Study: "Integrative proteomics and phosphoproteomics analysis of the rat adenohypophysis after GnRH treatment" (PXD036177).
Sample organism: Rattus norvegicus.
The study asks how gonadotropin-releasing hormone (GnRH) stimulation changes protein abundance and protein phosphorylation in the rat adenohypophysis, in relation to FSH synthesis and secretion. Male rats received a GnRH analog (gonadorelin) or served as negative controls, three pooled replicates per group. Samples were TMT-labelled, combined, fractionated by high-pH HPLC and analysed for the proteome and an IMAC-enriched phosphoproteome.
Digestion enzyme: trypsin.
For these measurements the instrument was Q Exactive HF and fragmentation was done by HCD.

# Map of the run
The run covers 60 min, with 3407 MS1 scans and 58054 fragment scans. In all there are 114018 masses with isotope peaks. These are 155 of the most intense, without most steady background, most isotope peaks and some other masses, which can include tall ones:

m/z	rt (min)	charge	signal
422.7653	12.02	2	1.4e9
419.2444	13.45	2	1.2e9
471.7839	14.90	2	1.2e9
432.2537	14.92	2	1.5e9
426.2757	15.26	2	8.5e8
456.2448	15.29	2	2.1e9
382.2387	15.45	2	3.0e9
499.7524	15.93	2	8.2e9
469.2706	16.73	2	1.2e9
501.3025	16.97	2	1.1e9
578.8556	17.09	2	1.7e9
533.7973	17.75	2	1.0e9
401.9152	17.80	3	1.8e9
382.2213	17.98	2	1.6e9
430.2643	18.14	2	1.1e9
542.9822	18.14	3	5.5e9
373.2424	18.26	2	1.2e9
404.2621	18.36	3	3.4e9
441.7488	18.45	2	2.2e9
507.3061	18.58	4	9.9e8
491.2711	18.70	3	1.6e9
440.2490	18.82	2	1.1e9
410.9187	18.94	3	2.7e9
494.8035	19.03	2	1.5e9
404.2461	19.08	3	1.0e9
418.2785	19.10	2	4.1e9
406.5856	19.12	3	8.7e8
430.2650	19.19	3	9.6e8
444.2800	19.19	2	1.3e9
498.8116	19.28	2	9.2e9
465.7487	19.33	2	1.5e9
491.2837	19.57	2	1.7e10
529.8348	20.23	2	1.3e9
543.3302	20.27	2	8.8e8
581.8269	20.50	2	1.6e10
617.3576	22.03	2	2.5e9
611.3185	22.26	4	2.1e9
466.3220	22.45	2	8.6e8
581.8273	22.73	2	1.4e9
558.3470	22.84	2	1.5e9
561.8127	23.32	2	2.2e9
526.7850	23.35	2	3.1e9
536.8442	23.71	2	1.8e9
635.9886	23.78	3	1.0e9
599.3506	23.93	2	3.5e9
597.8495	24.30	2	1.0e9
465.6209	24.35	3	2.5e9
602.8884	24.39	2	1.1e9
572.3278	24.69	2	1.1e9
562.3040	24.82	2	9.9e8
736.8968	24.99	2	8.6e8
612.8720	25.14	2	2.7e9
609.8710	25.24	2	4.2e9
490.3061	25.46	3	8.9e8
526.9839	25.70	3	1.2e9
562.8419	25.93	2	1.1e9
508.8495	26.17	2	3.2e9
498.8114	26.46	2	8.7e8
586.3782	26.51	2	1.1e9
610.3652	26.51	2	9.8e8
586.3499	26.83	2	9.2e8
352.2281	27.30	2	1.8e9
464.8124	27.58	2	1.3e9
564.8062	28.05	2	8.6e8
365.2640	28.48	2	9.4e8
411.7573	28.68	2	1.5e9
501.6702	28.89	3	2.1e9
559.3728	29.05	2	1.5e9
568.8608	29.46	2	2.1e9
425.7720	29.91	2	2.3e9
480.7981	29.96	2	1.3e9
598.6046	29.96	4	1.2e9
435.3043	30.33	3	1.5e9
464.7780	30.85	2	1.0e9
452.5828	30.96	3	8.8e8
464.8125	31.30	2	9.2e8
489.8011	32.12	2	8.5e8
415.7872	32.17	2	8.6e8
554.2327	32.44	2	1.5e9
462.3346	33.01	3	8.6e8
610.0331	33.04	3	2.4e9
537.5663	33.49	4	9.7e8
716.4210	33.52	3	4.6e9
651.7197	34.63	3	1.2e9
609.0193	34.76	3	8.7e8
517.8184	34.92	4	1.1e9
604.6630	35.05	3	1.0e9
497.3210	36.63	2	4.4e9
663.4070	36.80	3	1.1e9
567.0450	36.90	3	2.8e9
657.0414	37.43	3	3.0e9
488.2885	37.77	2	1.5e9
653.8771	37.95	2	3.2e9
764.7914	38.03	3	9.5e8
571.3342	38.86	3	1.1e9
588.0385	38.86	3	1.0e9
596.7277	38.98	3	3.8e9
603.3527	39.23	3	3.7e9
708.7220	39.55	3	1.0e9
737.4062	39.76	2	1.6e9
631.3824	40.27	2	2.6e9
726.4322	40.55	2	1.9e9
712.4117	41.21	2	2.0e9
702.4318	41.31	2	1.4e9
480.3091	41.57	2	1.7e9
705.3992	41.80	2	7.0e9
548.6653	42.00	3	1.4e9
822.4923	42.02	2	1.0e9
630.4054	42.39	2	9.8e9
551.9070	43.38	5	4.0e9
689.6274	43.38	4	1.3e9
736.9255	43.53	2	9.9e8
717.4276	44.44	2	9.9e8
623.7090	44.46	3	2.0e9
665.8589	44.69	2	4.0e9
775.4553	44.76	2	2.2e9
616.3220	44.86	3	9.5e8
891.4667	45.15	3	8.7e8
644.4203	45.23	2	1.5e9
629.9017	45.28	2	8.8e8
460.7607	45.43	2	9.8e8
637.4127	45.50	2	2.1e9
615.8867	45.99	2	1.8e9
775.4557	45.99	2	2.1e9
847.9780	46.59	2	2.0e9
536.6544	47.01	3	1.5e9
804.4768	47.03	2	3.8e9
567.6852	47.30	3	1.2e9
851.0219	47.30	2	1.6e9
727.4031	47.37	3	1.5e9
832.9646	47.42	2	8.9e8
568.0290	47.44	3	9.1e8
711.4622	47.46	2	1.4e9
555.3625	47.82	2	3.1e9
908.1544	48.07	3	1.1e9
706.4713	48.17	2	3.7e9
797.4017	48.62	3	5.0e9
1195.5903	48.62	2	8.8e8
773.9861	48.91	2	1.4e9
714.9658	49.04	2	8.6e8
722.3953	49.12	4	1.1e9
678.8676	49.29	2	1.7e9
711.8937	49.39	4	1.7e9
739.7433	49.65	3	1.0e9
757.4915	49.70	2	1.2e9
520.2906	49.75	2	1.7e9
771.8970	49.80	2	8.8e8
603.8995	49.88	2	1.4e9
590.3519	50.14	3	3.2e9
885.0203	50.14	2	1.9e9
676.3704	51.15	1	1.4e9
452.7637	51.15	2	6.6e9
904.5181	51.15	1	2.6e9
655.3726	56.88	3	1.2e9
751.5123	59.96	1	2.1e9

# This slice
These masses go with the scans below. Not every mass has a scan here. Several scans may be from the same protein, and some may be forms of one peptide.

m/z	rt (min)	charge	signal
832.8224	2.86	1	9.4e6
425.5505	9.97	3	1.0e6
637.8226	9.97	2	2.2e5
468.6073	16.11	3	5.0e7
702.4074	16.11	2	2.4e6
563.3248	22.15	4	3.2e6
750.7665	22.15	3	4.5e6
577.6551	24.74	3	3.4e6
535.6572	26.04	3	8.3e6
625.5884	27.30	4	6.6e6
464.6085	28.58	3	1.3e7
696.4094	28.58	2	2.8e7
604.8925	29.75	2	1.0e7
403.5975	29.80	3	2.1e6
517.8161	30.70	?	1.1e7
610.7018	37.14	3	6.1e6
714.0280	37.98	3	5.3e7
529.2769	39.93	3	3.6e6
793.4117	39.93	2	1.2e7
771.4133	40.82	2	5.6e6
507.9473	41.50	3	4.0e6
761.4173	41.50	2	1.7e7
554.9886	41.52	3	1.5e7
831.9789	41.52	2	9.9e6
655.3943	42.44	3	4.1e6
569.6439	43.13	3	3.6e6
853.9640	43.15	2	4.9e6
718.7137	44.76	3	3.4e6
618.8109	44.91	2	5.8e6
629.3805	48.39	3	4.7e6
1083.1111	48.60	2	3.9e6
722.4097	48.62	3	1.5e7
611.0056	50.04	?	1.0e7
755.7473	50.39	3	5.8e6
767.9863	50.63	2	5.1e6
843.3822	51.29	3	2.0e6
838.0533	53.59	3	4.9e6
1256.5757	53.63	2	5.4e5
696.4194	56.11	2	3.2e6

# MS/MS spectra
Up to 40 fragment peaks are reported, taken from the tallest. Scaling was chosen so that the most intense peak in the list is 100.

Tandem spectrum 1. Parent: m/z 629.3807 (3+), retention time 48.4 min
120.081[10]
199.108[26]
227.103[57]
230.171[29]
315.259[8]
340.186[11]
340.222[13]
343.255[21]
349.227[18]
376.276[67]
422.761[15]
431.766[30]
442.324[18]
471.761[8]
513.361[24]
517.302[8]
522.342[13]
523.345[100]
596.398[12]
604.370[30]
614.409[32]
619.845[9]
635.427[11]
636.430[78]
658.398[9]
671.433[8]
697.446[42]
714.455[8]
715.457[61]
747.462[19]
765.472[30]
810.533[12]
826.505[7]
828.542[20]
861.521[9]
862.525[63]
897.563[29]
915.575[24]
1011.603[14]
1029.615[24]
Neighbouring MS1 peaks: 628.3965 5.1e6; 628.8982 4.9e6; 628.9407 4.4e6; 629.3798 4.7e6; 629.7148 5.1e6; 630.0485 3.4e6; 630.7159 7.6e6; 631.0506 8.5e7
Shortlist: {"(tmt)-IVDTIQGLNVPMK(tmt)": "90%"}
Protein: Nucleoporin 214 (Nup214, D4ACK1)
Peaks accounted for: 230.17 = whole tag | 315.26 = a1 | 343.26 = b1 | 376.28 = y1 | 442.32 = b2 | 604.37 = y3 | 658.40 = b4

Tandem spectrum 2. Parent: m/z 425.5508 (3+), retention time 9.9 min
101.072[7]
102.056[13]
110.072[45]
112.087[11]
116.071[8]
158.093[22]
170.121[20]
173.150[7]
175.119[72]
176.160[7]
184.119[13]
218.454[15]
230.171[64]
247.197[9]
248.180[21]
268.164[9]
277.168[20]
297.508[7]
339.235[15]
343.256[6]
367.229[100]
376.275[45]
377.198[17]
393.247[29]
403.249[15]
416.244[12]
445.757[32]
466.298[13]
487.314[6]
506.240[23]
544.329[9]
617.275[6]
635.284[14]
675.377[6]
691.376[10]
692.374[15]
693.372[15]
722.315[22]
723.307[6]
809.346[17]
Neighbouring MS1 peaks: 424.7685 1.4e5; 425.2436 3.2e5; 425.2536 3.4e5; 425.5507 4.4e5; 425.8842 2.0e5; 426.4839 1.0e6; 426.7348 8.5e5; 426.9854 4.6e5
Shortlist: {"(tmt)-HVSSEEAMR": "99%"}
Protein: Transcription elongation factor A like 5 (Tceal5, M0RDJ7)
Peaks accounted for: 102.06 = immonium E | 110.07 = immonium H | 112.09 = immonium R-NH3 | 158.09 = y1-NH3 | 175.12 = y1 | 184.12 = b1^2+ | 230.17 = whole tag | 268.16 = b3-H2O^2+ | 277.17 = b3^2+ | 339.24 = a1 | 367.23 = b1 | 377.20 = y3 | 466.30 = b2 | 506.24 = y4 | 617.28 = y5-H2O | 635.28 = y5 | 722.32 = y6 | 809.35 = y7

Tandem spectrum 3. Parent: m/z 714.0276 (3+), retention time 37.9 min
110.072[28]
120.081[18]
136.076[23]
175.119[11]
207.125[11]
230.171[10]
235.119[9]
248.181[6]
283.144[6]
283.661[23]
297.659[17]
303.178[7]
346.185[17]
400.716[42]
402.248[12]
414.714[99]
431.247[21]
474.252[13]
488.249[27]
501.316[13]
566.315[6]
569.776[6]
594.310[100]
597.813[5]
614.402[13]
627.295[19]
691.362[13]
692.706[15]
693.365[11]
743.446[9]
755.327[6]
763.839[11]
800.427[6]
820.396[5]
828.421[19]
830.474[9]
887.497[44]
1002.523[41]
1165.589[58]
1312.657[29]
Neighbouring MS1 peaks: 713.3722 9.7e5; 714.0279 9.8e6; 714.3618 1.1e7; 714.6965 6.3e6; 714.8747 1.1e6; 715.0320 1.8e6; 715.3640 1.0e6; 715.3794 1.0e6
Shortlist: {"(tmt)-NSYPHFYDGSEIVVAGR": "99%"}
Protein: Inter-alpha-trypsin inhibitor heavy chain H3 (Itih3, Q63416)
Peaks accounted for: 110.07 = immonium H | 120.08 = immonium F | 136.08 = immonium Y | 175.12 = y1 | 207.13 = internal-PH-CO | 230.17 = whole tag | 235.12 = internal-PH | 303.18 = y3 | 402.25 = y4 | 414.71 = b5^2+ | 431.25 = b2 | 488.25 = b6^2+ | 501.32 = y5 | 566.32 = a3 | 569.78 = b7^2+ | 594.31 = b3 | 614.40 = y6 | 627.30 = b8^2+ | 691.36 = b4 | 743.45 = y7 | 755.33 = b11-NH3^2+ | 763.84 = b11^2+ | 800.43 = a5 | 828.42 = b5 | 830.47 = y8 | 887.50 = y9 | 1002.52 = y10 | 1165.59 = y11 | 1312.66 = y12

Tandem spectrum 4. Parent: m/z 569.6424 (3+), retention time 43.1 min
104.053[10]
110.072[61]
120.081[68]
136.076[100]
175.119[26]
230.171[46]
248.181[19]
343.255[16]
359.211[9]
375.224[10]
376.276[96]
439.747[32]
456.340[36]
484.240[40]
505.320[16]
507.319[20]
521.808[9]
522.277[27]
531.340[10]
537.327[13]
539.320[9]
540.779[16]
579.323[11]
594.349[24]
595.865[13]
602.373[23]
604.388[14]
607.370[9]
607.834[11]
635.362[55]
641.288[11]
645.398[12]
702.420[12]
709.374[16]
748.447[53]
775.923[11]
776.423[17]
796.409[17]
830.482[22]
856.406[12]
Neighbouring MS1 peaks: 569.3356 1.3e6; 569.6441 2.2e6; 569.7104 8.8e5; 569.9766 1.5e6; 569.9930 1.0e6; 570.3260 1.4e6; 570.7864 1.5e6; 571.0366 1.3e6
Shortlist: {"(tmt)-EYILYSDSMK(tmt)": "99%"}
Protein: Sorting nexin-30 (Snx30, A0A0G2JUF2)
Peaks accounted for: 104.05 = immonium M | 136.08 = immonium Y | 230.17 = whole tag | 359.21 = b1 | 376.28 = y1 | 507.32 = y2 | 522.28 = b2 | 594.35 = y3 | 607.37 = a3 | 635.36 = b3 | 709.37 = y4 | 748.45 = b4 | 796.41 = y5

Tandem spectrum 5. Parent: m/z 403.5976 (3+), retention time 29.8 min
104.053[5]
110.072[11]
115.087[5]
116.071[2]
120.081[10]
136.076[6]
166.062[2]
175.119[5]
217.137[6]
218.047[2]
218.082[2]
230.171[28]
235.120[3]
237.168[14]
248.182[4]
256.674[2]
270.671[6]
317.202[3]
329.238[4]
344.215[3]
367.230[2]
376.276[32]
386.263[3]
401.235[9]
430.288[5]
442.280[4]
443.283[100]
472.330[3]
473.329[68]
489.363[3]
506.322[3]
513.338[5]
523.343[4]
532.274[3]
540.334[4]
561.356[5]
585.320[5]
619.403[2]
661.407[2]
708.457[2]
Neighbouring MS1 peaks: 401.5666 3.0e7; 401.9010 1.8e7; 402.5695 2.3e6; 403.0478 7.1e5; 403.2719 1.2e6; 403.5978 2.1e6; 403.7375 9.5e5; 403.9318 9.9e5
Shortlist: {"(tmt)-VNPPVPK(tmt)": "99%"}
Protein: Nucleoporin 214 (Nup214, D4ACK1)
Peaks accounted for: 230.17 = whole tag | 237.17 = y2^2+ | 329.24 = b1 | 376.28 = y1 | 443.28 = b2 | 473.33 = y2 | 540.33 = b3

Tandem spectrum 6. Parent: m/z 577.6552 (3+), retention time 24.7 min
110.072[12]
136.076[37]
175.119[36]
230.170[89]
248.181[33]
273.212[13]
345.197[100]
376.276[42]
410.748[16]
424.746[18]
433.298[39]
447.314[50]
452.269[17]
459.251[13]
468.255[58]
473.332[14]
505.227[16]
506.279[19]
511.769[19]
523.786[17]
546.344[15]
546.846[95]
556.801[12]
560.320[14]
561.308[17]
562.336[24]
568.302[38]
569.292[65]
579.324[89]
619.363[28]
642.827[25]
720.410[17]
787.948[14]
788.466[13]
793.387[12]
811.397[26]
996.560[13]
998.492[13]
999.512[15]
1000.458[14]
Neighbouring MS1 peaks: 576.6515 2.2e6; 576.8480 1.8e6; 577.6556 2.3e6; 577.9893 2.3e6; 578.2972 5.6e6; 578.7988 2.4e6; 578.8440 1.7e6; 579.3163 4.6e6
Shortlist: {"(tmt)-RGEYIYTGN(deam)AK(tmt)": "99%"}
Protein: Retinoblastoma-binding protein 5 (Rbbp5, A6IC52)
Peaks accounted for: 136.08 = immonium Y | 230.17 = whole tag | 376.28 = y1 | 424.75 = b5^2+ | 447.31 = y2 | 506.28 = b6^2+ | 556.80 = b7^2+ | 562.34 = y3 | 619.36 = y4 | 642.83 = b9^2+ | 720.41 = y5 | 996.56 = y7

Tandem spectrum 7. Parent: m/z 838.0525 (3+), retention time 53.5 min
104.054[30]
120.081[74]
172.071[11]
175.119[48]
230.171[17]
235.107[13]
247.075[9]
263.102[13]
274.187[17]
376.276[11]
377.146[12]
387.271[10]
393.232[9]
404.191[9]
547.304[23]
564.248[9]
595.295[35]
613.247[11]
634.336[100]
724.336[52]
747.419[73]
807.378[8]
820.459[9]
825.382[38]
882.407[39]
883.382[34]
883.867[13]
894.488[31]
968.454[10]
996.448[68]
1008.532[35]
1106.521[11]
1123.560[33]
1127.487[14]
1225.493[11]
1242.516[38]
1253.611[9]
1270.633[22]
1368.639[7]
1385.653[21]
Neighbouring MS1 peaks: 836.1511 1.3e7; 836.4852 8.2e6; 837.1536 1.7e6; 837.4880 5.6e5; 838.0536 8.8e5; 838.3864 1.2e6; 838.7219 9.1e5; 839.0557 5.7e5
Shortlist: {"(tmt)-YSDETGNMDFDNFISC(cam)LVR": "99%"}
Protein: Calpain small subunit 1 (Capns1, Q64537)
Peaks accounted for: 104.05 = immonium M | 120.08 = immonium F | 172.07 = internal-GN | 175.12 = y1 | 230.17 = whole tag | 235.11 = internal-DF-CO | 247.08 = internal-MD | 263.10 = internal-DF | 274.19 = y2 | 377.15 = internal-FDN | 387.27 = y3 | 393.23 = b1 | 547.30 = y4 | 595.30 = b3 | 634.34 = y5 | 724.34 = b4 | 747.42 = y6 | 807.38 = b5-H2O | 825.38 = b5 | 882.41 = b6 | 894.49 = y7 | 968.45 = a7 | 996.45 = b7 | 1008.53 = y8 | 1106.52 = y9-NH3 | 1123.56 = y9 | 1127.49 = b8 | 1225.49 = b9-NH3 | 1242.52 = b9 | 1253.61 = y10-NH3 | 1270.63 = y10 | 1368.64 = y11-NH3 | 1385.65 = y11

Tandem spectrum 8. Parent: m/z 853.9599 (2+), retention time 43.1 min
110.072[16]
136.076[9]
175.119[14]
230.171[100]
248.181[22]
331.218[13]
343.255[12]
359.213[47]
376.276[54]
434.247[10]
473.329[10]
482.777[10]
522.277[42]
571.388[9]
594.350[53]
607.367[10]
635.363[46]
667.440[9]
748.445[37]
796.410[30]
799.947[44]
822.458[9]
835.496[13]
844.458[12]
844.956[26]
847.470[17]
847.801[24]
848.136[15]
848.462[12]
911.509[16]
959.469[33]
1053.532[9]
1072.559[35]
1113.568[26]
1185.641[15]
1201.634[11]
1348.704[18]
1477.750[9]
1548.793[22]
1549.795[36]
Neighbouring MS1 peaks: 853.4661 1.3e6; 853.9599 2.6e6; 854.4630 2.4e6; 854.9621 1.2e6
Same neutral mass as scan 4, in a different charge state and at about the same time. Shared peaks include scan 4's b1, b2, b3, b4, y1, y3 and y5.
Shortlist: {"(tmt)-EYILYSDSMK(tmt)": "99%"}
Protein: Sorting nexin-30 (Snx30, A0A0G2JUF2)
Peaks accounted for: 136.08 = immonium Y | 230.17 = whole tag | 331.22 = a1 | 359.21 = b1 | 376.28 = y1 | 522.28 = b2 | 594.35 = y3 | 607.37 = a3 | 635.36 = b3 | 748.45 = b4 | 796.41 = y5 | 844.96 = precursor-H2O^2+ | 911.51 = b5 | 959.47 = y6 | 1072.56 = y7 | 1113.57 = b7 | 1185.64 = y8 | 1348.70 = y9

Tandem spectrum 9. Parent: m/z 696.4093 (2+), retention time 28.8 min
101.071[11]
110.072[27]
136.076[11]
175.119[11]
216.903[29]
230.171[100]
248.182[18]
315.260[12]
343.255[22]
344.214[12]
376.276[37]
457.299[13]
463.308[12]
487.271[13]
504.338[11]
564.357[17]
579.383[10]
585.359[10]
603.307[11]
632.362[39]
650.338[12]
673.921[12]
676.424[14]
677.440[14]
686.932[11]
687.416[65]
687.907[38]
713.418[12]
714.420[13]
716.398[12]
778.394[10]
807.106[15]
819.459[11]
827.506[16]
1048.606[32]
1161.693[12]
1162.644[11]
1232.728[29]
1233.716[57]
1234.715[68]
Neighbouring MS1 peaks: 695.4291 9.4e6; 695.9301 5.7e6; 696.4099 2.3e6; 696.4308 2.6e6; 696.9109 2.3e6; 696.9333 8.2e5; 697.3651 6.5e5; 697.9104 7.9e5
Shortlist: {"(tmt)-NMQLTAGAK(tmt)": "99%"}
Protein: Pre-mRNA-splicing factor SPF27 (Bcas2, F7F5E6)
Peaks accounted for: 101.07 = immonium Q | 230.17 = whole tag | 344.21 = b1 | 376.28 = y1 | 504.34 = y3 | 603.31 = b3 | 676.42 = y5 | 687.91 = precursor-NH3^2+ | 716.40 = b4 | 1048.61 = y8
Likely co-fragmented peptide: (tmt)-LNQQLTSK(tmt) (2+, m/z 695.43): 457.30 = b2 | 463.31 = y2 | 564.36 = y3 | 585.36 = b3 | 677.44 = y4 | 713.42 = b4

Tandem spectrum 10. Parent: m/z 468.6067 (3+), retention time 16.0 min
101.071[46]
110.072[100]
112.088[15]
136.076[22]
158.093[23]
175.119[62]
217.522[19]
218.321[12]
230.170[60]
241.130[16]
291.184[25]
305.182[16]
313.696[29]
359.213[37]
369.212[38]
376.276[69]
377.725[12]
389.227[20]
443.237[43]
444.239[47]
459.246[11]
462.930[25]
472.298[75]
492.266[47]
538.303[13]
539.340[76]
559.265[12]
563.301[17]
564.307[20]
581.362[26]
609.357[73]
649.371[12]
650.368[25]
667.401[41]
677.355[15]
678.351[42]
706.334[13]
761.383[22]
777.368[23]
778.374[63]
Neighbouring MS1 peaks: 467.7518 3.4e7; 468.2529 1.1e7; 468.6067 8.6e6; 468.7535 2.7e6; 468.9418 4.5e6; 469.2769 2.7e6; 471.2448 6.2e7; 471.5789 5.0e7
Shortlist: {"(tmt)-ELHQQYK(tmt)": "99%"}
Protein: Lysine-specific histone demethylase (Kdm1a, A6ITB7)
Peaks accounted for: 101.07 = immonium Q | 110.07 = immonium H | 136.08 = immonium Y | 230.17 = whole tag | 305.18 = b3^2+ | 359.21 = b1 | 369.21 = b4^2+ | 376.28 = y1 | 462.93 = precursor-NH3^3+ | 472.30 = b2 | 539.34 = y2 | 581.36 = a3 | 609.36 = b3 | 650.37 = y3-NH3 | 667.40 = y3

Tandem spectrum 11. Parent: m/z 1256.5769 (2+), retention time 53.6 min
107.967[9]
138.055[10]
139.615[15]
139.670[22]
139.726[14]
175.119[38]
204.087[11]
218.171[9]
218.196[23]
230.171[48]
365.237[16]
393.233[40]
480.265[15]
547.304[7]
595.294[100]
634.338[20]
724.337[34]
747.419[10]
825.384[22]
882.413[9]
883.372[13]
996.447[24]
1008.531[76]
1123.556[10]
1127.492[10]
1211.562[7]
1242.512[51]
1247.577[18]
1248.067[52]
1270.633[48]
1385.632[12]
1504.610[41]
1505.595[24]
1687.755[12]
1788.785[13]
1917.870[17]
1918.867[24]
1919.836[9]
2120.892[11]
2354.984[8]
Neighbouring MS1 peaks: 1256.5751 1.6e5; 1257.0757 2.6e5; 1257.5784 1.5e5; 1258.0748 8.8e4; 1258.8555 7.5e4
Same neutral mass as scan 7, at another charge and at about the same time. The peaks in common include that scan's b9, y1, y4, y5, y6, y8, y9 and y10.
Shortlist: {"(tmt)-YSDETGNMDFDNFISC(cam)LVR": "99%"}
Protein: Calpain small subunit 1 (Capns1, Q64537)
Peaks accounted for: 175.12 = y1 | 230.17 = whole tag | 365.24 = a1 | 393.23 = b1 | 480.27 = b2 | 547.30 = y4 | 595.29 = b3 | 634.34 = y5 | 724.34 = b4 | 747.42 = y6 | 825.38 = b5 | 882.41 = b6 | 996.45 = b7 | 1008.53 = y8 | 1123.56 = y9 | 1127.49 = b8 | 1242.51 = b9 | 1247.58 = precursor-H2O^2+ | 1248.07 = precursor-NH3^2+ | 1270.63 = y10 | 1504.61 = b11 | 1687.76 = y14 | 1788.79 = y15 | 1917.87 = y16 | 1918.87 = y16 iso1

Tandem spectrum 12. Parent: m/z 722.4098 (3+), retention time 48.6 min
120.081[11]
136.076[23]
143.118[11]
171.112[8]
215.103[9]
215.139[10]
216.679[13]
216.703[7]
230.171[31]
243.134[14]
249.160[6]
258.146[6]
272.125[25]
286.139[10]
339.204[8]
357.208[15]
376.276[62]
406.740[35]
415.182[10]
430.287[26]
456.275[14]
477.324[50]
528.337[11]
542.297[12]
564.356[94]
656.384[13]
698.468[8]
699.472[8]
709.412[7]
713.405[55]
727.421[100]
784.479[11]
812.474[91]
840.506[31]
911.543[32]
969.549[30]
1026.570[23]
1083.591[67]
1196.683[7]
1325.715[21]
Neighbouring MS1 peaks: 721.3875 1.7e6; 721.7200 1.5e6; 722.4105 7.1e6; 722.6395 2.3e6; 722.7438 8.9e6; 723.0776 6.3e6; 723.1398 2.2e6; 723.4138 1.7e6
Shortlist: {"(tmt)-SLPEGVVDGIEIYSTK(tmt)": "99%"}
Protein: Inter-alpha-trypsin inhibitor heavy chain H3 (Itih3, Q63416)
Peaks accounted for: 136.08 = immonium Y | 143.12 = internal-GI-CO | 171.11 = internal-GI | 215.10 = internal-VD | 215.14 = internal-IE-CO | 230.17 = whole tag | 243.13 = internal-IE | 272.13 = internal-VDG | 286.14 = internal-EGV | 376.28 = y1 | 415.18 = internal-DGIE | 430.29 = b2 | 477.32 = y2 | 564.36 = y3 | 656.38 = b4 | 709.41 = y4-H2O | 713.41 = b5 | 727.42 = y4 | 784.48 = a6 | 812.47 = b6 | 840.51 = y5 | 911.54 = b7 | 969.55 = y6 | 1026.57 = b8 | 1083.59 = b9 | 1196.68 = b10 | 1325.72 = b11

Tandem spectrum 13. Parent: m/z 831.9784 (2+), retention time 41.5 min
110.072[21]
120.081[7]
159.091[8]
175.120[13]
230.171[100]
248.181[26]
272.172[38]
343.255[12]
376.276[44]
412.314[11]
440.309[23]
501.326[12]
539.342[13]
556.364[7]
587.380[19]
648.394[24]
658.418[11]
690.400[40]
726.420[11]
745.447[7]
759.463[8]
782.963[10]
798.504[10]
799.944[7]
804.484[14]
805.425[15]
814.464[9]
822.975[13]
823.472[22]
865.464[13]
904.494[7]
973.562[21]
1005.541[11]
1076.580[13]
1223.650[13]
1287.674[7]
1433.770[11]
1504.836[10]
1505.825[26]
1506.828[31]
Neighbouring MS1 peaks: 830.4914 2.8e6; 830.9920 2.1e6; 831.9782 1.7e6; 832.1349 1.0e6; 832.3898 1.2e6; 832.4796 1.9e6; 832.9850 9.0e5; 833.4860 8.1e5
Shortlist: {"(tmt)-PIFATVDGQEK(tmt)": "90%", "(tmt)-LNVIEPNDYK(tmt)": "5%"}
The evidence is split between these peptides.
Peaks accounted for (best match): 120.08 = immonium F | 230.17 = whole tag | 376.28 = y1 | 412.31 = a2 | 440.31 = b2 | 587.38 = b3 | 658.42 = b4 | 690.40 = y4 | 759.46 = b5 | 805.43 = y5 | 822.98 = precursor-H2O^2+ | 823.47 = precursor-NH3^2+ | 904.49 = y6 | 973.56 = b7 | 1005.54 = y7 | 1076.58 = y8 | 1223.65 = y9 | 1287.67 = b10

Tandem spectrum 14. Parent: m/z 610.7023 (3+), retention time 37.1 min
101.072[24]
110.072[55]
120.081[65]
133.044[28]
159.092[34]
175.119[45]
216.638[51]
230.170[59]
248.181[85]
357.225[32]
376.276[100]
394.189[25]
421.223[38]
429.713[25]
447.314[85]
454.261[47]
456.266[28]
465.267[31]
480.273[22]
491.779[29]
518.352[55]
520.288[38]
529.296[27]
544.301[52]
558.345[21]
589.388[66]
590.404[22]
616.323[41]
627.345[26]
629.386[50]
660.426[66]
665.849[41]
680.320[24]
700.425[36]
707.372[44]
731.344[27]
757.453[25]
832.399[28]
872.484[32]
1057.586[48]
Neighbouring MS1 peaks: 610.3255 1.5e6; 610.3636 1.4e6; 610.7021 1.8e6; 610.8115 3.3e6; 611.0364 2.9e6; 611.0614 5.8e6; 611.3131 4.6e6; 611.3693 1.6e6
Shortlist: {"(tmt)-GTGIAAQTAGIAAAAK(tmt)": "99%"}
Protein: Mitochondrial ribosomal protein S11 (Mrps11, D4A040)
Peaks accounted for: 101.07 = immonium Q | 230.17 = whole tag | 376.28 = y1 | 447.31 = y2 | 518.35 = y3 | 558.35 = b4 | 589.39 = y4 | 629.39 = b5 | 660.43 = y5 | 700.43 = b6 | 1057.59 = b10

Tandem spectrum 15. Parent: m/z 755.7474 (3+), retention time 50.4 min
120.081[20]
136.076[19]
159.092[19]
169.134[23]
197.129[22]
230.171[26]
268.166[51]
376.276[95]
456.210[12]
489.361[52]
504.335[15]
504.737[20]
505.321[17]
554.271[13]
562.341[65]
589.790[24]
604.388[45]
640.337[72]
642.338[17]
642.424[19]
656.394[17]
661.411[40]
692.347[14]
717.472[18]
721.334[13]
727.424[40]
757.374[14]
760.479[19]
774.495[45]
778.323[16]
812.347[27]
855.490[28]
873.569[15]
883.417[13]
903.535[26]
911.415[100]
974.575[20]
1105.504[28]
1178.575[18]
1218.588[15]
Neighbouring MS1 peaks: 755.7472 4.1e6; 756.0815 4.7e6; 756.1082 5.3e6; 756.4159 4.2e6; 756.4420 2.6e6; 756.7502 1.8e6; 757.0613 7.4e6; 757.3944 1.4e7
Shortlist: {"(tmt)-N(deam)GYSC(cam)VPVALAEGLDIK(tmt)": "95%"}
Protein: Lysine-specific histone demethylase (Kdm1a, A6ITB7)
Peaks accounted for: 136.08 = immonium Y | 230.17 = whole tag | 268.17 = internal-PVA | 376.28 = y1 | 489.36 = y2 | 604.39 = y3 | 717.47 = y4 | 774.50 = y5 | 812.35 = b5 | 883.42 = a6 | 903.54 = y6 | 911.42 = b6 | 974.58 = y7 | 1178.58 = b9

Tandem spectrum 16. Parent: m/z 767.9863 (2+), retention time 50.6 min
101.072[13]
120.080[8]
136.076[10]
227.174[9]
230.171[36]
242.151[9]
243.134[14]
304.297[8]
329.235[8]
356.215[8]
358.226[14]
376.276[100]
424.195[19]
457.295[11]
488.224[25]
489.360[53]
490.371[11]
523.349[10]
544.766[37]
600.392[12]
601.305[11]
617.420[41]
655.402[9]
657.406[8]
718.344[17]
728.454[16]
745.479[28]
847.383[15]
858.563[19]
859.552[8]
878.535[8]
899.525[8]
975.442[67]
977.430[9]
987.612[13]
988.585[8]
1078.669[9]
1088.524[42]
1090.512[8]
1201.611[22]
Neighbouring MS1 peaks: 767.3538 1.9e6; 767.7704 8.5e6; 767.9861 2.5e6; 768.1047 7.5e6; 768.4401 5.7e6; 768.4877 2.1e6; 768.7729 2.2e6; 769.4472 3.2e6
Shortlist: {"(tmt)-QVTVLELFK(tmt)": "99%"}
Protein: Solute carrier family 2, facilitated glucose transporter member 3 (Slc2a3, Q07647)
Peaks accounted for: 101.07 = immonium Q | 120.08 = immonium F | 230.17 = whole tag | 356.22 = internal-LEL | 358.23 = b1 | 376.28 = y1 | 457.30 = b2 | 523.35 = y2 | 657.41 = b4 | 899.53 = b6 | 1078.67 = y7

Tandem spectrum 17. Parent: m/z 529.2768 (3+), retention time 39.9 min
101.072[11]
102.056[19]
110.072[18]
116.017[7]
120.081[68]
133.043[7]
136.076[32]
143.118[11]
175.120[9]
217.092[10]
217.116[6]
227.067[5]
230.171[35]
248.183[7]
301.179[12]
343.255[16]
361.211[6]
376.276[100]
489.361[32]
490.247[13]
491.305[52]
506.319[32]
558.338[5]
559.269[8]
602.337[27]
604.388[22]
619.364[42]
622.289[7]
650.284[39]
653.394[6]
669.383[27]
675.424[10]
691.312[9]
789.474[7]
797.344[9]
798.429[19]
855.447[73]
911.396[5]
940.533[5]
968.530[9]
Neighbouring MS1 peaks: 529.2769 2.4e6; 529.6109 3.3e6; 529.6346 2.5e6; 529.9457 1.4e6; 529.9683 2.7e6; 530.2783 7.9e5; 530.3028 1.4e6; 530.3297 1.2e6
Shortlist: {"(tmt)-MEC(cam)FNADLK(tmt)": "99%"}
Protein: Sorting nexin-30 (Snx30, A0A0G2JUF2)
Peaks accounted for: 102.06 = immonium E | 120.08 = immonium F | 133.04 = immonium C(cam) | 230.17 = whole tag | 361.21 = b1 | 376.28 = y1 | 489.36 = y2 | 604.39 = y3 | 622.29 = a3 | 650.28 = b3 | 675.42 = y4 | 789.47 = y5 | 911.40 = b5
Likely co-fragmented peptide: (tmt)-LYYEGLQDK(tmt) (3+, m/z 529.63): 491.31 = y2 | 506.32 = b2 | 619.36 = y3 | 669.38 = b3 | 798.43 = b4 | 855.45 = b5 | 968.53 = b6

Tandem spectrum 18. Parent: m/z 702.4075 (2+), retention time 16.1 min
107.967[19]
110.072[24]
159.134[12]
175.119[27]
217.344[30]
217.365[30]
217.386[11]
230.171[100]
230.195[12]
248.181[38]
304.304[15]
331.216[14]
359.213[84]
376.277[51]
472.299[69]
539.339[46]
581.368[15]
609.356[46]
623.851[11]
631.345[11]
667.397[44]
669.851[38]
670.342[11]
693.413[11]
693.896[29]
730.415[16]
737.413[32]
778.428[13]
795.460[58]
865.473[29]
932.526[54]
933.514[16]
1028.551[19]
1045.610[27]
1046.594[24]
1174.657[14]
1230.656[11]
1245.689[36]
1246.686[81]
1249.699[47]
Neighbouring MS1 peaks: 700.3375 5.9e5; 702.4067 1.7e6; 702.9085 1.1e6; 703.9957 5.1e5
Same neutral mass as scan 10, in a different charge state and at about the same time. The peaks in common include scan 10's b1, b2, b3, y1, y2 and y3.
Shortlist: {"(tmt)-ELHQQYK(tmt)": "99%"}
Protein: Lysine-specific histone demethylase (Kdm1a, A6ITB7)
Peaks accounted for: 110.07 = immonium H | 230.17 = whole tag | 331.22 = a1 | 359.21 = b1 | 376.28 = y1 | 472.30 = b2 | 539.34 = y2 | 581.37 = a3 | 609.36 = b3 | 667.40 = y3 | 693.41 = precursor-H2O^2+ | 693.90 = precursor-NH3^2+ | 737.41 = b4 | 778.43 = y4-NH3 | 795.46 = y4 | 865.47 = b5 | 932.53 = y5 | 1028.55 = b6 | 1045.61 = y6

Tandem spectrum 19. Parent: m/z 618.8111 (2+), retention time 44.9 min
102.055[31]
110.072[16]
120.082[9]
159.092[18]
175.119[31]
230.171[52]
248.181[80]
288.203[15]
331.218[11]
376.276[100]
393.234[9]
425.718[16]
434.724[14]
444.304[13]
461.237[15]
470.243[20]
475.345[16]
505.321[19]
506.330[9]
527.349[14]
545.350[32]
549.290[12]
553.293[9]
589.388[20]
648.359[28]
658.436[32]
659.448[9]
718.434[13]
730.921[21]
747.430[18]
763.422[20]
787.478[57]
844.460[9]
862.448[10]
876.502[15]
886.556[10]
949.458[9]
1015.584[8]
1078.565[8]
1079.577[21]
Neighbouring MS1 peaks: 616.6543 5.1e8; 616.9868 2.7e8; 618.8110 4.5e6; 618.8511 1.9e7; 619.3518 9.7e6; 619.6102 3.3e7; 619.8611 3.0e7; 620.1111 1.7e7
Shortlist: unknown

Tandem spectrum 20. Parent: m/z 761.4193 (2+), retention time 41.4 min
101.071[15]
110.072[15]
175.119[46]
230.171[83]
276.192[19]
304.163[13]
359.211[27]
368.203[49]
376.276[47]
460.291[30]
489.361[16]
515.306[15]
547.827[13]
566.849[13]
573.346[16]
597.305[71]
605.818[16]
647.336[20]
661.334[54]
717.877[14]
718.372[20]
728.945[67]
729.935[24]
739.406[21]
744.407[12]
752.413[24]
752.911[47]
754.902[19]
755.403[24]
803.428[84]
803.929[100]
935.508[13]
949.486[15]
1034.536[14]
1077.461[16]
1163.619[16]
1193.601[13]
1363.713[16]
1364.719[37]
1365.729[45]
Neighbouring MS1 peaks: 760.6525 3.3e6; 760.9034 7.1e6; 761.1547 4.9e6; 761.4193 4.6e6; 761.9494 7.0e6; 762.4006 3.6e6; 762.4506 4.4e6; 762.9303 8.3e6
Shortlist: {"(tmt)-ETLFNTLANNR": "90%"}
Protein: Nucleoporin 214 (Nup214, D4ACK1)
Peaks accounted for: 175.12 = y1 | 230.17 = whole tag | 359.21 = b1 | 573.35 = b3 | 752.41 = precursor-H2O^2+ | 935.51 = b6 | 949.49 = y8 | 1163.62 = y10

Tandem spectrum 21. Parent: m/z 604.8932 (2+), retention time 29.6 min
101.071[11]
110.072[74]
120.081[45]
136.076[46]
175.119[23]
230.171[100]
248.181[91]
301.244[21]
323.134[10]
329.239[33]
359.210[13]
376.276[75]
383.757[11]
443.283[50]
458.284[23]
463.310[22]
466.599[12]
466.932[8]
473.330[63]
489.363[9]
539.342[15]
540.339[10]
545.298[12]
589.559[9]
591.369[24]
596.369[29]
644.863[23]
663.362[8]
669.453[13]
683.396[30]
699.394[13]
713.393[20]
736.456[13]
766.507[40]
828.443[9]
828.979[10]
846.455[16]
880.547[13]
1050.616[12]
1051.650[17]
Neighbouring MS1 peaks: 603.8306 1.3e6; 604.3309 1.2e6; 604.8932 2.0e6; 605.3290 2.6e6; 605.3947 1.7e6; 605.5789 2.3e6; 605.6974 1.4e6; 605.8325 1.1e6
Same neutral mass as scan 5, in a different charge state and at about the same time. The peaks in common include scan 5's b1, b2, b3, y1 and y2.
Shortlist: {"(tmt)-VNPPVPK(tmt)": "99%"}
Protein: Nucleoporin 214 (Nup214, D4ACK1)
Peaks accounted for: 230.17 = whole tag | 301.24 = a1 | 329.24 = b1 | 376.28 = y1 | 383.76 = y5^2+ | 443.28 = b2 | 473.33 = y2 | 540.34 = b3 | 669.45 = y4 | 736.46 = b5 | 766.51 = y5 | 880.55 = y6

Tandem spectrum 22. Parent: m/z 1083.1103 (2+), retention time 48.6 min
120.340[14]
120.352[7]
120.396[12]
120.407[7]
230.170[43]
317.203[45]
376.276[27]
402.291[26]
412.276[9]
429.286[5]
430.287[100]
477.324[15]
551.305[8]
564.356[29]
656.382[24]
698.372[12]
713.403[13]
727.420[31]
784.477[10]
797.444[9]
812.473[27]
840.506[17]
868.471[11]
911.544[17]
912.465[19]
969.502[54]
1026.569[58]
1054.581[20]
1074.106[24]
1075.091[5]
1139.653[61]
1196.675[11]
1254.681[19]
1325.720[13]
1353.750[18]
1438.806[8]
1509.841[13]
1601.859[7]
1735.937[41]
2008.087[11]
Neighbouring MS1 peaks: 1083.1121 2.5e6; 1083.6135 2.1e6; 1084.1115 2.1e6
The same neutral mass as scan 12, at another charge and at about the same time. Shared peaks include scan 12's b8, b10, b11, y1, y2, y3, y4 and y5.
Shortlist: {"(tmt)-SLPEGVVDGIEIYSTK(tmt)": "99%"}
Protein: Inter-alpha-trypsin inhibitor heavy chain H3 (Itih3, Q63416)
Peaks accounted for: 230.17 = whole tag | 317.20 = b1 | 376.28 = y1 | 402.29 = a2 | 412.28 = b2-H2O | 430.29 = b2 | 477.32 = y2 | 564.36 = y3 | 656.38 = b4 | 713.40 = b5 | 727.42 = y4 | 784.48 = a6 | 812.47 = b6 | 840.51 = y5 | 868.47 = y14^2+ | 911.54 = b7 | 1026.57 = b8 | 1074.11 = precursor-H2O^2+ | 1139.65 = y8 | 1196.68 = b10 | 1254.68 = y9 | 1325.72 = b11 | 1353.75 = y10 | 1438.81 = b12 | 1509.84 = y12 | 1601.86 = b13 | 1735.94 = y14

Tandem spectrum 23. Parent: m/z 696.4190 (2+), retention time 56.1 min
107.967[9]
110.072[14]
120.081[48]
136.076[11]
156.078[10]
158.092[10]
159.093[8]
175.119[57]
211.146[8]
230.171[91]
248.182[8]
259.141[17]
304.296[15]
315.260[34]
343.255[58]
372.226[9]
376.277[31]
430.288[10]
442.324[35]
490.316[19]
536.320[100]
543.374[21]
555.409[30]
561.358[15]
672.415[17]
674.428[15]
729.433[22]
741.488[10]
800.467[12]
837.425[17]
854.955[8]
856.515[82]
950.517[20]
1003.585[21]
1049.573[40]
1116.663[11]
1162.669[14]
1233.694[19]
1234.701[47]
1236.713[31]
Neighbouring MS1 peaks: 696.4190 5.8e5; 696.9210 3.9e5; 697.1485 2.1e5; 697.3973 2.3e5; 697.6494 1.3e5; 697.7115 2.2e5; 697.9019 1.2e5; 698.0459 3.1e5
Shortlist: {"(tmt)-IVIWDFLTR": "99%"}
Protein: Retinoblastoma-binding protein 5 (Rbbp5, A6IC52)
Peaks accounted for: 120.08 = immonium F | 158.09 = y1-NH3 | 159.09 = immonium W | 175.12 = y1 | 230.17 = whole tag | 259.14 = y2-NH3 | 315.26 = a1 | 343.26 = b1 | 372.23 = y3-NH3 | 442.32 = b2 | 536.32 = y4 | 555.41 = b3 | 741.49 = b4 | 837.43 = y6 | 856.52 = b5 | 950.52 = y7 | 1003.59 = b6 | 1049.57 = y8 | 1116.66 = b7

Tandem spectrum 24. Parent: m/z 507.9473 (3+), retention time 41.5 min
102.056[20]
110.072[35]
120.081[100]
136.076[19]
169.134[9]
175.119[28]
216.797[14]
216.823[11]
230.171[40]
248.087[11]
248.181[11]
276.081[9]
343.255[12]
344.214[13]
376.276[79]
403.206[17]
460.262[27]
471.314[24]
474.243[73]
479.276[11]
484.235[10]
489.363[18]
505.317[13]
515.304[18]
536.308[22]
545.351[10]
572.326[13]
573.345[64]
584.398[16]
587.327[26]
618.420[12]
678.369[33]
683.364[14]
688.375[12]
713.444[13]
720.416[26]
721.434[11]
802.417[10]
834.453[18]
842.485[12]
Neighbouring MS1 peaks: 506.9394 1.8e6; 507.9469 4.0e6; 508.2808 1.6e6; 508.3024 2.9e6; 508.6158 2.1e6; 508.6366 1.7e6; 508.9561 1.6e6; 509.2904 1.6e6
Shortlist: {"(tmt)-ETLFNTLANNR": "99%"}
Protein: Nucleoporin 214 (Nup214, D4ACK1)
Peaks accounted for: 102.06 = immonium E | 120.08 = immonium F | 175.12 = y1 | 230.17 = whole tag | 403.21 = y3 | 460.26 = b2 | 474.24 = y4 | 545.35 = a3 | 573.35 = b3 | 587.33 = y5 | 688.38 = y6 | 720.42 = b4 | 802.42 = y7 | 834.45 = b5

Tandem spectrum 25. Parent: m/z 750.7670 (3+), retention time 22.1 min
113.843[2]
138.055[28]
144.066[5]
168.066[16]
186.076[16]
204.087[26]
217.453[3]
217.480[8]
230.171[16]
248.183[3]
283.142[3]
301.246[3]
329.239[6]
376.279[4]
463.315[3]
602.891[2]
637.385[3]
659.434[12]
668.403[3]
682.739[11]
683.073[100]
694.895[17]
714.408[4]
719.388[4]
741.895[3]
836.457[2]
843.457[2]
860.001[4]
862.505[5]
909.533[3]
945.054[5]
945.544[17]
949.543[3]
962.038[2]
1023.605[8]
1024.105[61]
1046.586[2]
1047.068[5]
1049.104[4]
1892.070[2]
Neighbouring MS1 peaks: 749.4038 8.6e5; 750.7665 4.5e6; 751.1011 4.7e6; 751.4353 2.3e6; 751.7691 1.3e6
Shortlist: {"(tmt)-VGQAEESTK(tmt)PVSK(tmt), carrying O-linked sugar of composition HexNAc1 (+203.079 Da) at an undetermined site": "90%"}
Protein: Nucleoporin 214 (Nup214, D4ACK1)
Peaks accounted for: 138.06 = ox HexNAc fragment | 144.07 = ox HexNAc fragment | 168.07 = ox HexNAc-2H2O | 186.08 = ox HexNAc-H2O | 204.09 = ox HexNAc | 230.17 = whole tag | 301.25 = a1 | 329.24 = b1 | 376.28 = y1 | 463.32 = y2 | 602.89 = y7^2+ | 659.43 = y4 | 683.07 = Y0^3+ | 694.90 = b9^2+ | 714.41 = b5 | 836.46 = b12^2+ | 843.46 = b6 | 860.00 = y12^2+ | 1024.11 = Y0^2+

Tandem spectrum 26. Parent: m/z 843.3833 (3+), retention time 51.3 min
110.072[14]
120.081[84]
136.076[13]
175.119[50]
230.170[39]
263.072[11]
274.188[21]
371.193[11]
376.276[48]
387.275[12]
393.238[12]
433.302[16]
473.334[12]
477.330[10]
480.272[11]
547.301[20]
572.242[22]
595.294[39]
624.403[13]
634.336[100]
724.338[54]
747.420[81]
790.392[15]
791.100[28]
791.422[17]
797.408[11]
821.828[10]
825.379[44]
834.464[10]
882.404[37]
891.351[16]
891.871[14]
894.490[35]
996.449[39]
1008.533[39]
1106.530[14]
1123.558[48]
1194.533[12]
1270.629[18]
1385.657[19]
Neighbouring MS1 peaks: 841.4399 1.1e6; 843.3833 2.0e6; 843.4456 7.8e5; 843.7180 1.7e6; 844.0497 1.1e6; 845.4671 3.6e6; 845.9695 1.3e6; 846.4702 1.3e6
Against scan 11, this peptide measures about 15.99 Da heavier. Shared peaks include scan 11's b7, y1, y4, y5, y6, y8, y9 and y10.
Shortlist: {"(tmt)-YSDETGNM(ox)DFDNFISC(cam)LVR": "99%"}
Protein: Calpain small subunit 1 (Capns1, Q64537)
Peaks accounted for: 120.08 = immonium F | 136.08 = immonium Y | 175.12 = y1 | 230.17 = whole tag | 263.07 = internal-M(ox)D | 274.19 = y2 | 387.28 = y3 | 393.24 = b1 | 547.30 = y4 | 595.29 = b3 | 634.34 = y5 | 724.34 = b4 | 747.42 = y6 | 825.38 = b5 | 882.40 = b6 | 894.49 = y7 | 996.45 = b7 | 1008.53 = y8 | 1106.53 = y9-NH3 | 1123.56 = y9 | 1270.63 = y10 | 1385.66 = y11

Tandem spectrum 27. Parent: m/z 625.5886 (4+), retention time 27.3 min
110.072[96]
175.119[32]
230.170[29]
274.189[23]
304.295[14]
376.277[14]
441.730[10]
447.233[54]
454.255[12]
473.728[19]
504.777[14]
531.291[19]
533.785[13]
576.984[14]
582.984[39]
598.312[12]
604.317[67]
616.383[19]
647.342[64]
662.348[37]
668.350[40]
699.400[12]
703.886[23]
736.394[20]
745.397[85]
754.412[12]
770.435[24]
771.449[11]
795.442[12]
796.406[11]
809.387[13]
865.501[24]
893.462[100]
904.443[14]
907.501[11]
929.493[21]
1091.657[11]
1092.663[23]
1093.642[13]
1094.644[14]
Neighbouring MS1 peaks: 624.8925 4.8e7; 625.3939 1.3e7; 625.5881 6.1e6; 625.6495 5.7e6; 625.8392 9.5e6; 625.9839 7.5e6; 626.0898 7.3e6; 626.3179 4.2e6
Shortlist: {"(tmt)-QVQNAHTGLDLTVPQHQEVR": "99%"}
Protein: HCLS1-binding protein 3 (RGD1311331_predicted, A6HAL7)
Peaks accounted for: 110.07 = immonium H | 175.12 = y1 | 230.17 = whole tag | 274.19 = y2 | 447.23 = y7^2+ | 454.26 = b6^2+ | 504.78 = b7^2+ | 531.29 = y4 | 647.34 = b10^2+ | 668.35 = y5 | 699.40 = b4 | 703.89 = b11^2+ | 754.41 = b12^2+ | 770.44 = b5 | 796.41 = y6 | 893.46 = y7 | 907.50 = b6

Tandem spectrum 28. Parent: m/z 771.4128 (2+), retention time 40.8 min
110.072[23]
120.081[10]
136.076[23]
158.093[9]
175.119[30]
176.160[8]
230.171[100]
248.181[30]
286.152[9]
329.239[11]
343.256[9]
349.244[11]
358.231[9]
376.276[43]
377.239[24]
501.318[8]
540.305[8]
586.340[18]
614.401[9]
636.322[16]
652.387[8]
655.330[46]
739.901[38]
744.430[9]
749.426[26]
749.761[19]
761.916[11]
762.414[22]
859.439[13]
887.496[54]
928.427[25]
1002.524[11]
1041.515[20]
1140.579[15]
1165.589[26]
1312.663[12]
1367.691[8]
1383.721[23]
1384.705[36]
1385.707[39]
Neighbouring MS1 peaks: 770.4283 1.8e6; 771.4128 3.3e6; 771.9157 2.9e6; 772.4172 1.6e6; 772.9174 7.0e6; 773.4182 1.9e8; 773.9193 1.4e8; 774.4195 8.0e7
Compared with scan 3, this peptide measures about 598.25 Da lighter. The peaks in common include that scan's y1, y5, y6, y9, y10 and y11.
Shortlist: {"(tmt)-FYDGSEIVVAGR": "99%"}
Protein: Inter-alpha-trypsin inhibitor heavy chain H3 (Itih3, Q63416)
Peaks accounted for: 120.08 = immonium F | 136.08 = immonium Y | 158.09 = y1-NH3 | 175.12 = y1 | 230.17 = whole tag | 286.15 = y3-NH3 | 349.24 = a1 | 377.24 = b1 | 501.32 = y5 | 540.31 = b2 | 614.40 = y6 | 655.33 = b3 | 762.41 = precursor-H2O^2+ | 887.50 = y9 | 928.43 = b6 | 1002.52 = y10 | 1041.52 = b7 | 1140.58 = b8 | 1165.59 = y11

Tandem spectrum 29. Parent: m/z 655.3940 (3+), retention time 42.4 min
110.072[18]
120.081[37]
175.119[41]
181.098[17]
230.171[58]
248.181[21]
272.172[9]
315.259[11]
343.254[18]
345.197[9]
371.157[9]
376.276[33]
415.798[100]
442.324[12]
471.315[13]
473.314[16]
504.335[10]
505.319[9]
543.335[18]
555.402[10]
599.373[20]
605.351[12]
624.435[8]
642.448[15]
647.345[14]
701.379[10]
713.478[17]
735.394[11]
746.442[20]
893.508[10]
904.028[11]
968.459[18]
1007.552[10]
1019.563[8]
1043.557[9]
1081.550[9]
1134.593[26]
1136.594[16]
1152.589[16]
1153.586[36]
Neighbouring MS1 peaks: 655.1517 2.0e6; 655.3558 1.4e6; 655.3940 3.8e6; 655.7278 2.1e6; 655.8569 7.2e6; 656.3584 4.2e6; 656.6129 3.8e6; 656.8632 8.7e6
Shortlist: {"(tmt)-DLFVTVDDPK(tmt)K(tmt)": "98%"}
Protein: Sorting nexin-30 (Snx30, A0A0G2JUF2)
Peaks accounted for: 120.08 = immonium F | 230.17 = whole tag | 345.20 = b1 | 376.28 = y1 | 415.80 = y3^2+ | 473.31 = y4^2+ | 605.35 = b3 | 1019.56 = b7 | 1134.59 = b8
Likely co-fragmented peptide: (tmt)-LQQFFNER (2+, m/z 655.86): 175.12 = y1 | 471.32 = b2 | 599.37 = b3 | 746.44 = b4 | 893.51 = b5 | 968.46 = y7 | 1007.55 = b6 | 1136.59 = b7

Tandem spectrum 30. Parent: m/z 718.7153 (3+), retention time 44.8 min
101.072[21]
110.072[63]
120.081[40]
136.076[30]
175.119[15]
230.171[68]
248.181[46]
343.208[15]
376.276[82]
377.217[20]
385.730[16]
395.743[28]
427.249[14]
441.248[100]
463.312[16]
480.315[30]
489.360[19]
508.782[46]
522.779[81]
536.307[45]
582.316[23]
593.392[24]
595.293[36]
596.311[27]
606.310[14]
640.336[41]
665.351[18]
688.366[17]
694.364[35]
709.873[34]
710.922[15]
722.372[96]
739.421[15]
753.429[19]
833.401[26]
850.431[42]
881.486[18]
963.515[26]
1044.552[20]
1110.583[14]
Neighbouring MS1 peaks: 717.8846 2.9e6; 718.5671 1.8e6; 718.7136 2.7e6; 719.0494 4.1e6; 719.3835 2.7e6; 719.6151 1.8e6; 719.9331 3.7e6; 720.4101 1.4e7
Shortlist: {"(tmt)-LHIC(cam)QYFLQGEC(cam)K(tmt)": "99%"}
Protein: Protein mono-ADP-ribosyltransferase PARP12 (Parp12, A6IET7)
Peaks accounted for: 101.07 = immonium Q | 110.07 = immonium H | 120.08 = immonium F | 136.08 = immonium Y | 230.17 = whole tag | 376.28 = y1 | 377.22 = b4^2+ | 441.25 = b5^2+ | 480.32 = b2 | 522.78 = b6^2+ | 536.31 = y2 | 596.31 = b7^2+ | 665.35 = y3 | 722.37 = y4 | 753.43 = b4 | 833.40 = y5-NH3 | 850.43 = y5 | 881.49 = b5 | 963.52 = y6 | 1044.55 = b6 | 1110.58 = y7

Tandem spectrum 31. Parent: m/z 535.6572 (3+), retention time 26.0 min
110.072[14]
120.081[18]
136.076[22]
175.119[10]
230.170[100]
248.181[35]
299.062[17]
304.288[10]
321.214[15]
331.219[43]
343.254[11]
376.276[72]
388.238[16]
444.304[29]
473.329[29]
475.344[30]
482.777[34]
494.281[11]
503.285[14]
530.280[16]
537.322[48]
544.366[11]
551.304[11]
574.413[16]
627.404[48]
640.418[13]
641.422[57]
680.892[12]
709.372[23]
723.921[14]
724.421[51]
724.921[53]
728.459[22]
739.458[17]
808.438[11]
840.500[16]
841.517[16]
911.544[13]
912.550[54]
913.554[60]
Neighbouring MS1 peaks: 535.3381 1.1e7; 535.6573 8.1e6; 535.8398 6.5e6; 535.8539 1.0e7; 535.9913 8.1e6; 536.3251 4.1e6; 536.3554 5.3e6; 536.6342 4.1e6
Shortlist: {"(tmt)-GSTSFVRPPAK(tmt)": "98%"}
Protein: Protein mono-ADP-ribosyltransferase PARP12 (Parp12, A6IET7)
Peaks accounted for: 120.08 = immonium F | 230.17 = whole tag | 321.21 = y4^2+ | 376.28 = y1 | 482.78 = b7^2+ | 544.37 = y3 | 641.42 = y4 | 709.37 = b5 | 808.44 = b6

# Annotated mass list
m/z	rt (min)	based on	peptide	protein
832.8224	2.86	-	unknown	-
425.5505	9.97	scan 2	(tmt)-HVSSEEAMR	Tceal5
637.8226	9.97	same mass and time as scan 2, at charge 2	(tmt)-HVSSEEAMR	Tceal5
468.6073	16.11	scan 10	(tmt)-ELHQQYK(tmt)	Kdm1a
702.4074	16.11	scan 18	(tmt)-ELHQQYK(tmt)	Kdm1a
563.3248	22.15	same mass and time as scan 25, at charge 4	(tmt)-VGQAEESTK(tmt)PVSK(tmt) with O-linked sugar of composition HexNAc1 (+203.079 Da); the site is not settled	Nup214
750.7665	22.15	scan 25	(tmt)-VGQAEESTK(tmt)PVSK(tmt) with O-linked sugar of composition HexNAc1 (+203.079 Da) (unlocalised)	Nup214
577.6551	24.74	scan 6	(tmt)-RGEYIYTGN(deam)AK(tmt)	Rbbp5
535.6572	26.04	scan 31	(tmt)-GSTSFVRPPAK(tmt)	Parp12
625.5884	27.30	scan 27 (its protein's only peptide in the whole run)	(tmt)-QVQNAHTGLDLTVPQHQEVR	HCLS1-binding protein 3 (A6HAL7) (rests on one peptide)
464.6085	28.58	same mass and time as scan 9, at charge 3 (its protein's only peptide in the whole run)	(tmt)-NMQLTAGAK(tmt)	Bcas2 (rests on one peptide)
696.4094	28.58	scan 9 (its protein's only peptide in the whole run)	(tmt)-NMQLTAGAK(tmt)	Bcas2 (rests on one peptide)
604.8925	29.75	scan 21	(tmt)-VNPPVPK(tmt)	Nup214
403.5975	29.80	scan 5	(tmt)-VNPPVPK(tmt)	Nup214
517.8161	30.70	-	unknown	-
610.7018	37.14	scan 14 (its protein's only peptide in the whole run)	(tmt)-GTGIAAQTAGIAAAAK(tmt)	Mrps11 (rests on one peptide)
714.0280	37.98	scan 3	(tmt)-NSYPHFYDGSEIVVAGR	Itih3
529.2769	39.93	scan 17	(tmt)-MEC(cam)FNADLK(tmt)	Snx30
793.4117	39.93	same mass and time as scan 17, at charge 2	(tmt)-MEC(cam)FNADLK(tmt)	Snx30
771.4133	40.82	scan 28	(tmt)-FYDGSEIVVAGR	Itih3
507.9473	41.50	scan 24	(tmt)-ETLFNTLANNR	Nup214
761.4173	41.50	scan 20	(tmt)-ETLFNTLANNR	Nup214
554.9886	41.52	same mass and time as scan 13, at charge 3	(tmt)-PIFATVDGQEK(tmt)	-
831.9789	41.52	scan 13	(tmt)-PIFATVDGQEK(tmt)	-
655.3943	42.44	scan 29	(tmt)-DLFVTVDDPK(tmt)K(tmt)	Snx30
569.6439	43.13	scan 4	(tmt)-EYILYSDSMK(tmt)	Snx30
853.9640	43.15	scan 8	(tmt)-EYILYSDSMK(tmt)	Snx30
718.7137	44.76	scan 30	(tmt)-LHIC(cam)QYFLQGEC(cam)K(tmt)	Parp12
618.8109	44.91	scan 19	unknown	-
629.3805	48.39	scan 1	(tmt)-IVDTIQGLNVPMK(tmt)	Nup214
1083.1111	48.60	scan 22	(tmt)-SLPEGVVDGIEIYSTK(tmt)	Itih3
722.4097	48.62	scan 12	(tmt)-SLPEGVVDGIEIYSTK(tmt)	Itih3
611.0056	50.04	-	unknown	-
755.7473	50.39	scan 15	(tmt)-N(deam)GYSC(cam)VPVALAEGLDIK(tmt)	Kdm1a
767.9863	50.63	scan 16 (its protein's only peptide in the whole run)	(tmt)-QVTVLELFK(tmt)	Slc2a3 (rests on one peptide)
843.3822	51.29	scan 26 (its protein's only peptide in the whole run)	(tmt)-YSDETGNM(ox)DFDNFISC(cam)LVR	Capns1 (rests on one peptide)
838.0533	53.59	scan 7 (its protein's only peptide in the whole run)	(tmt)-YSDETGNMDFDNFISC(cam)LVR	Capns1 (rests on one peptide)
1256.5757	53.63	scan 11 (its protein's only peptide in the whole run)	(tmt)-YSDETGNMDFDNFISC(cam)LVR	Capns1 (rests on one peptide)
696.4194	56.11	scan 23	(tmt)-IVIWDFLTR	Rbbp5

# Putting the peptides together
- Scans 1, 5, 20, 21, 24 and 25: 4 peptides of Nucleoporin 214 (Nup214, D4ACK1). These scans cover residues 80-92, 665-671, 851-861 and 1412-1424 of its 2143 residues.
- Scans 3, 12, 22 and 28: 3 peptides of Inter-alpha-trypsin inhibitor heavy chain H3 (Itih3, Q63416). These scans cover residues 34-49 and 490-506 of its 887 residues.
- Scans 4, 8, 17 and 29: 3 peptides of Sorting nexin-30 (Snx30, A0A0G2JUF2). These scans cover residues 90-100, 329-338 and 379-387 of its 470 residues.
- Scans 6 and 23: 2 peptides of Retinoblastoma-binding protein 5 (Rbbp5, A6IC52). These scans cover residues 48-56 and 162-172 of its 538 residues.
- Scans 10, 15 and 18: 2 peptides of Lysine-specific histone demethylase (Kdm1a, A6ITB7). These scans cover residues 381-387 and 493-509 of its 776 residues.
- Scans 30 and 31: 2 peptides of Protein mono-ADP-ribosyltransferase PARP12 (Parp12, A6IET7). These scans cover residues 184-196 and 635-645 of its 706 residues.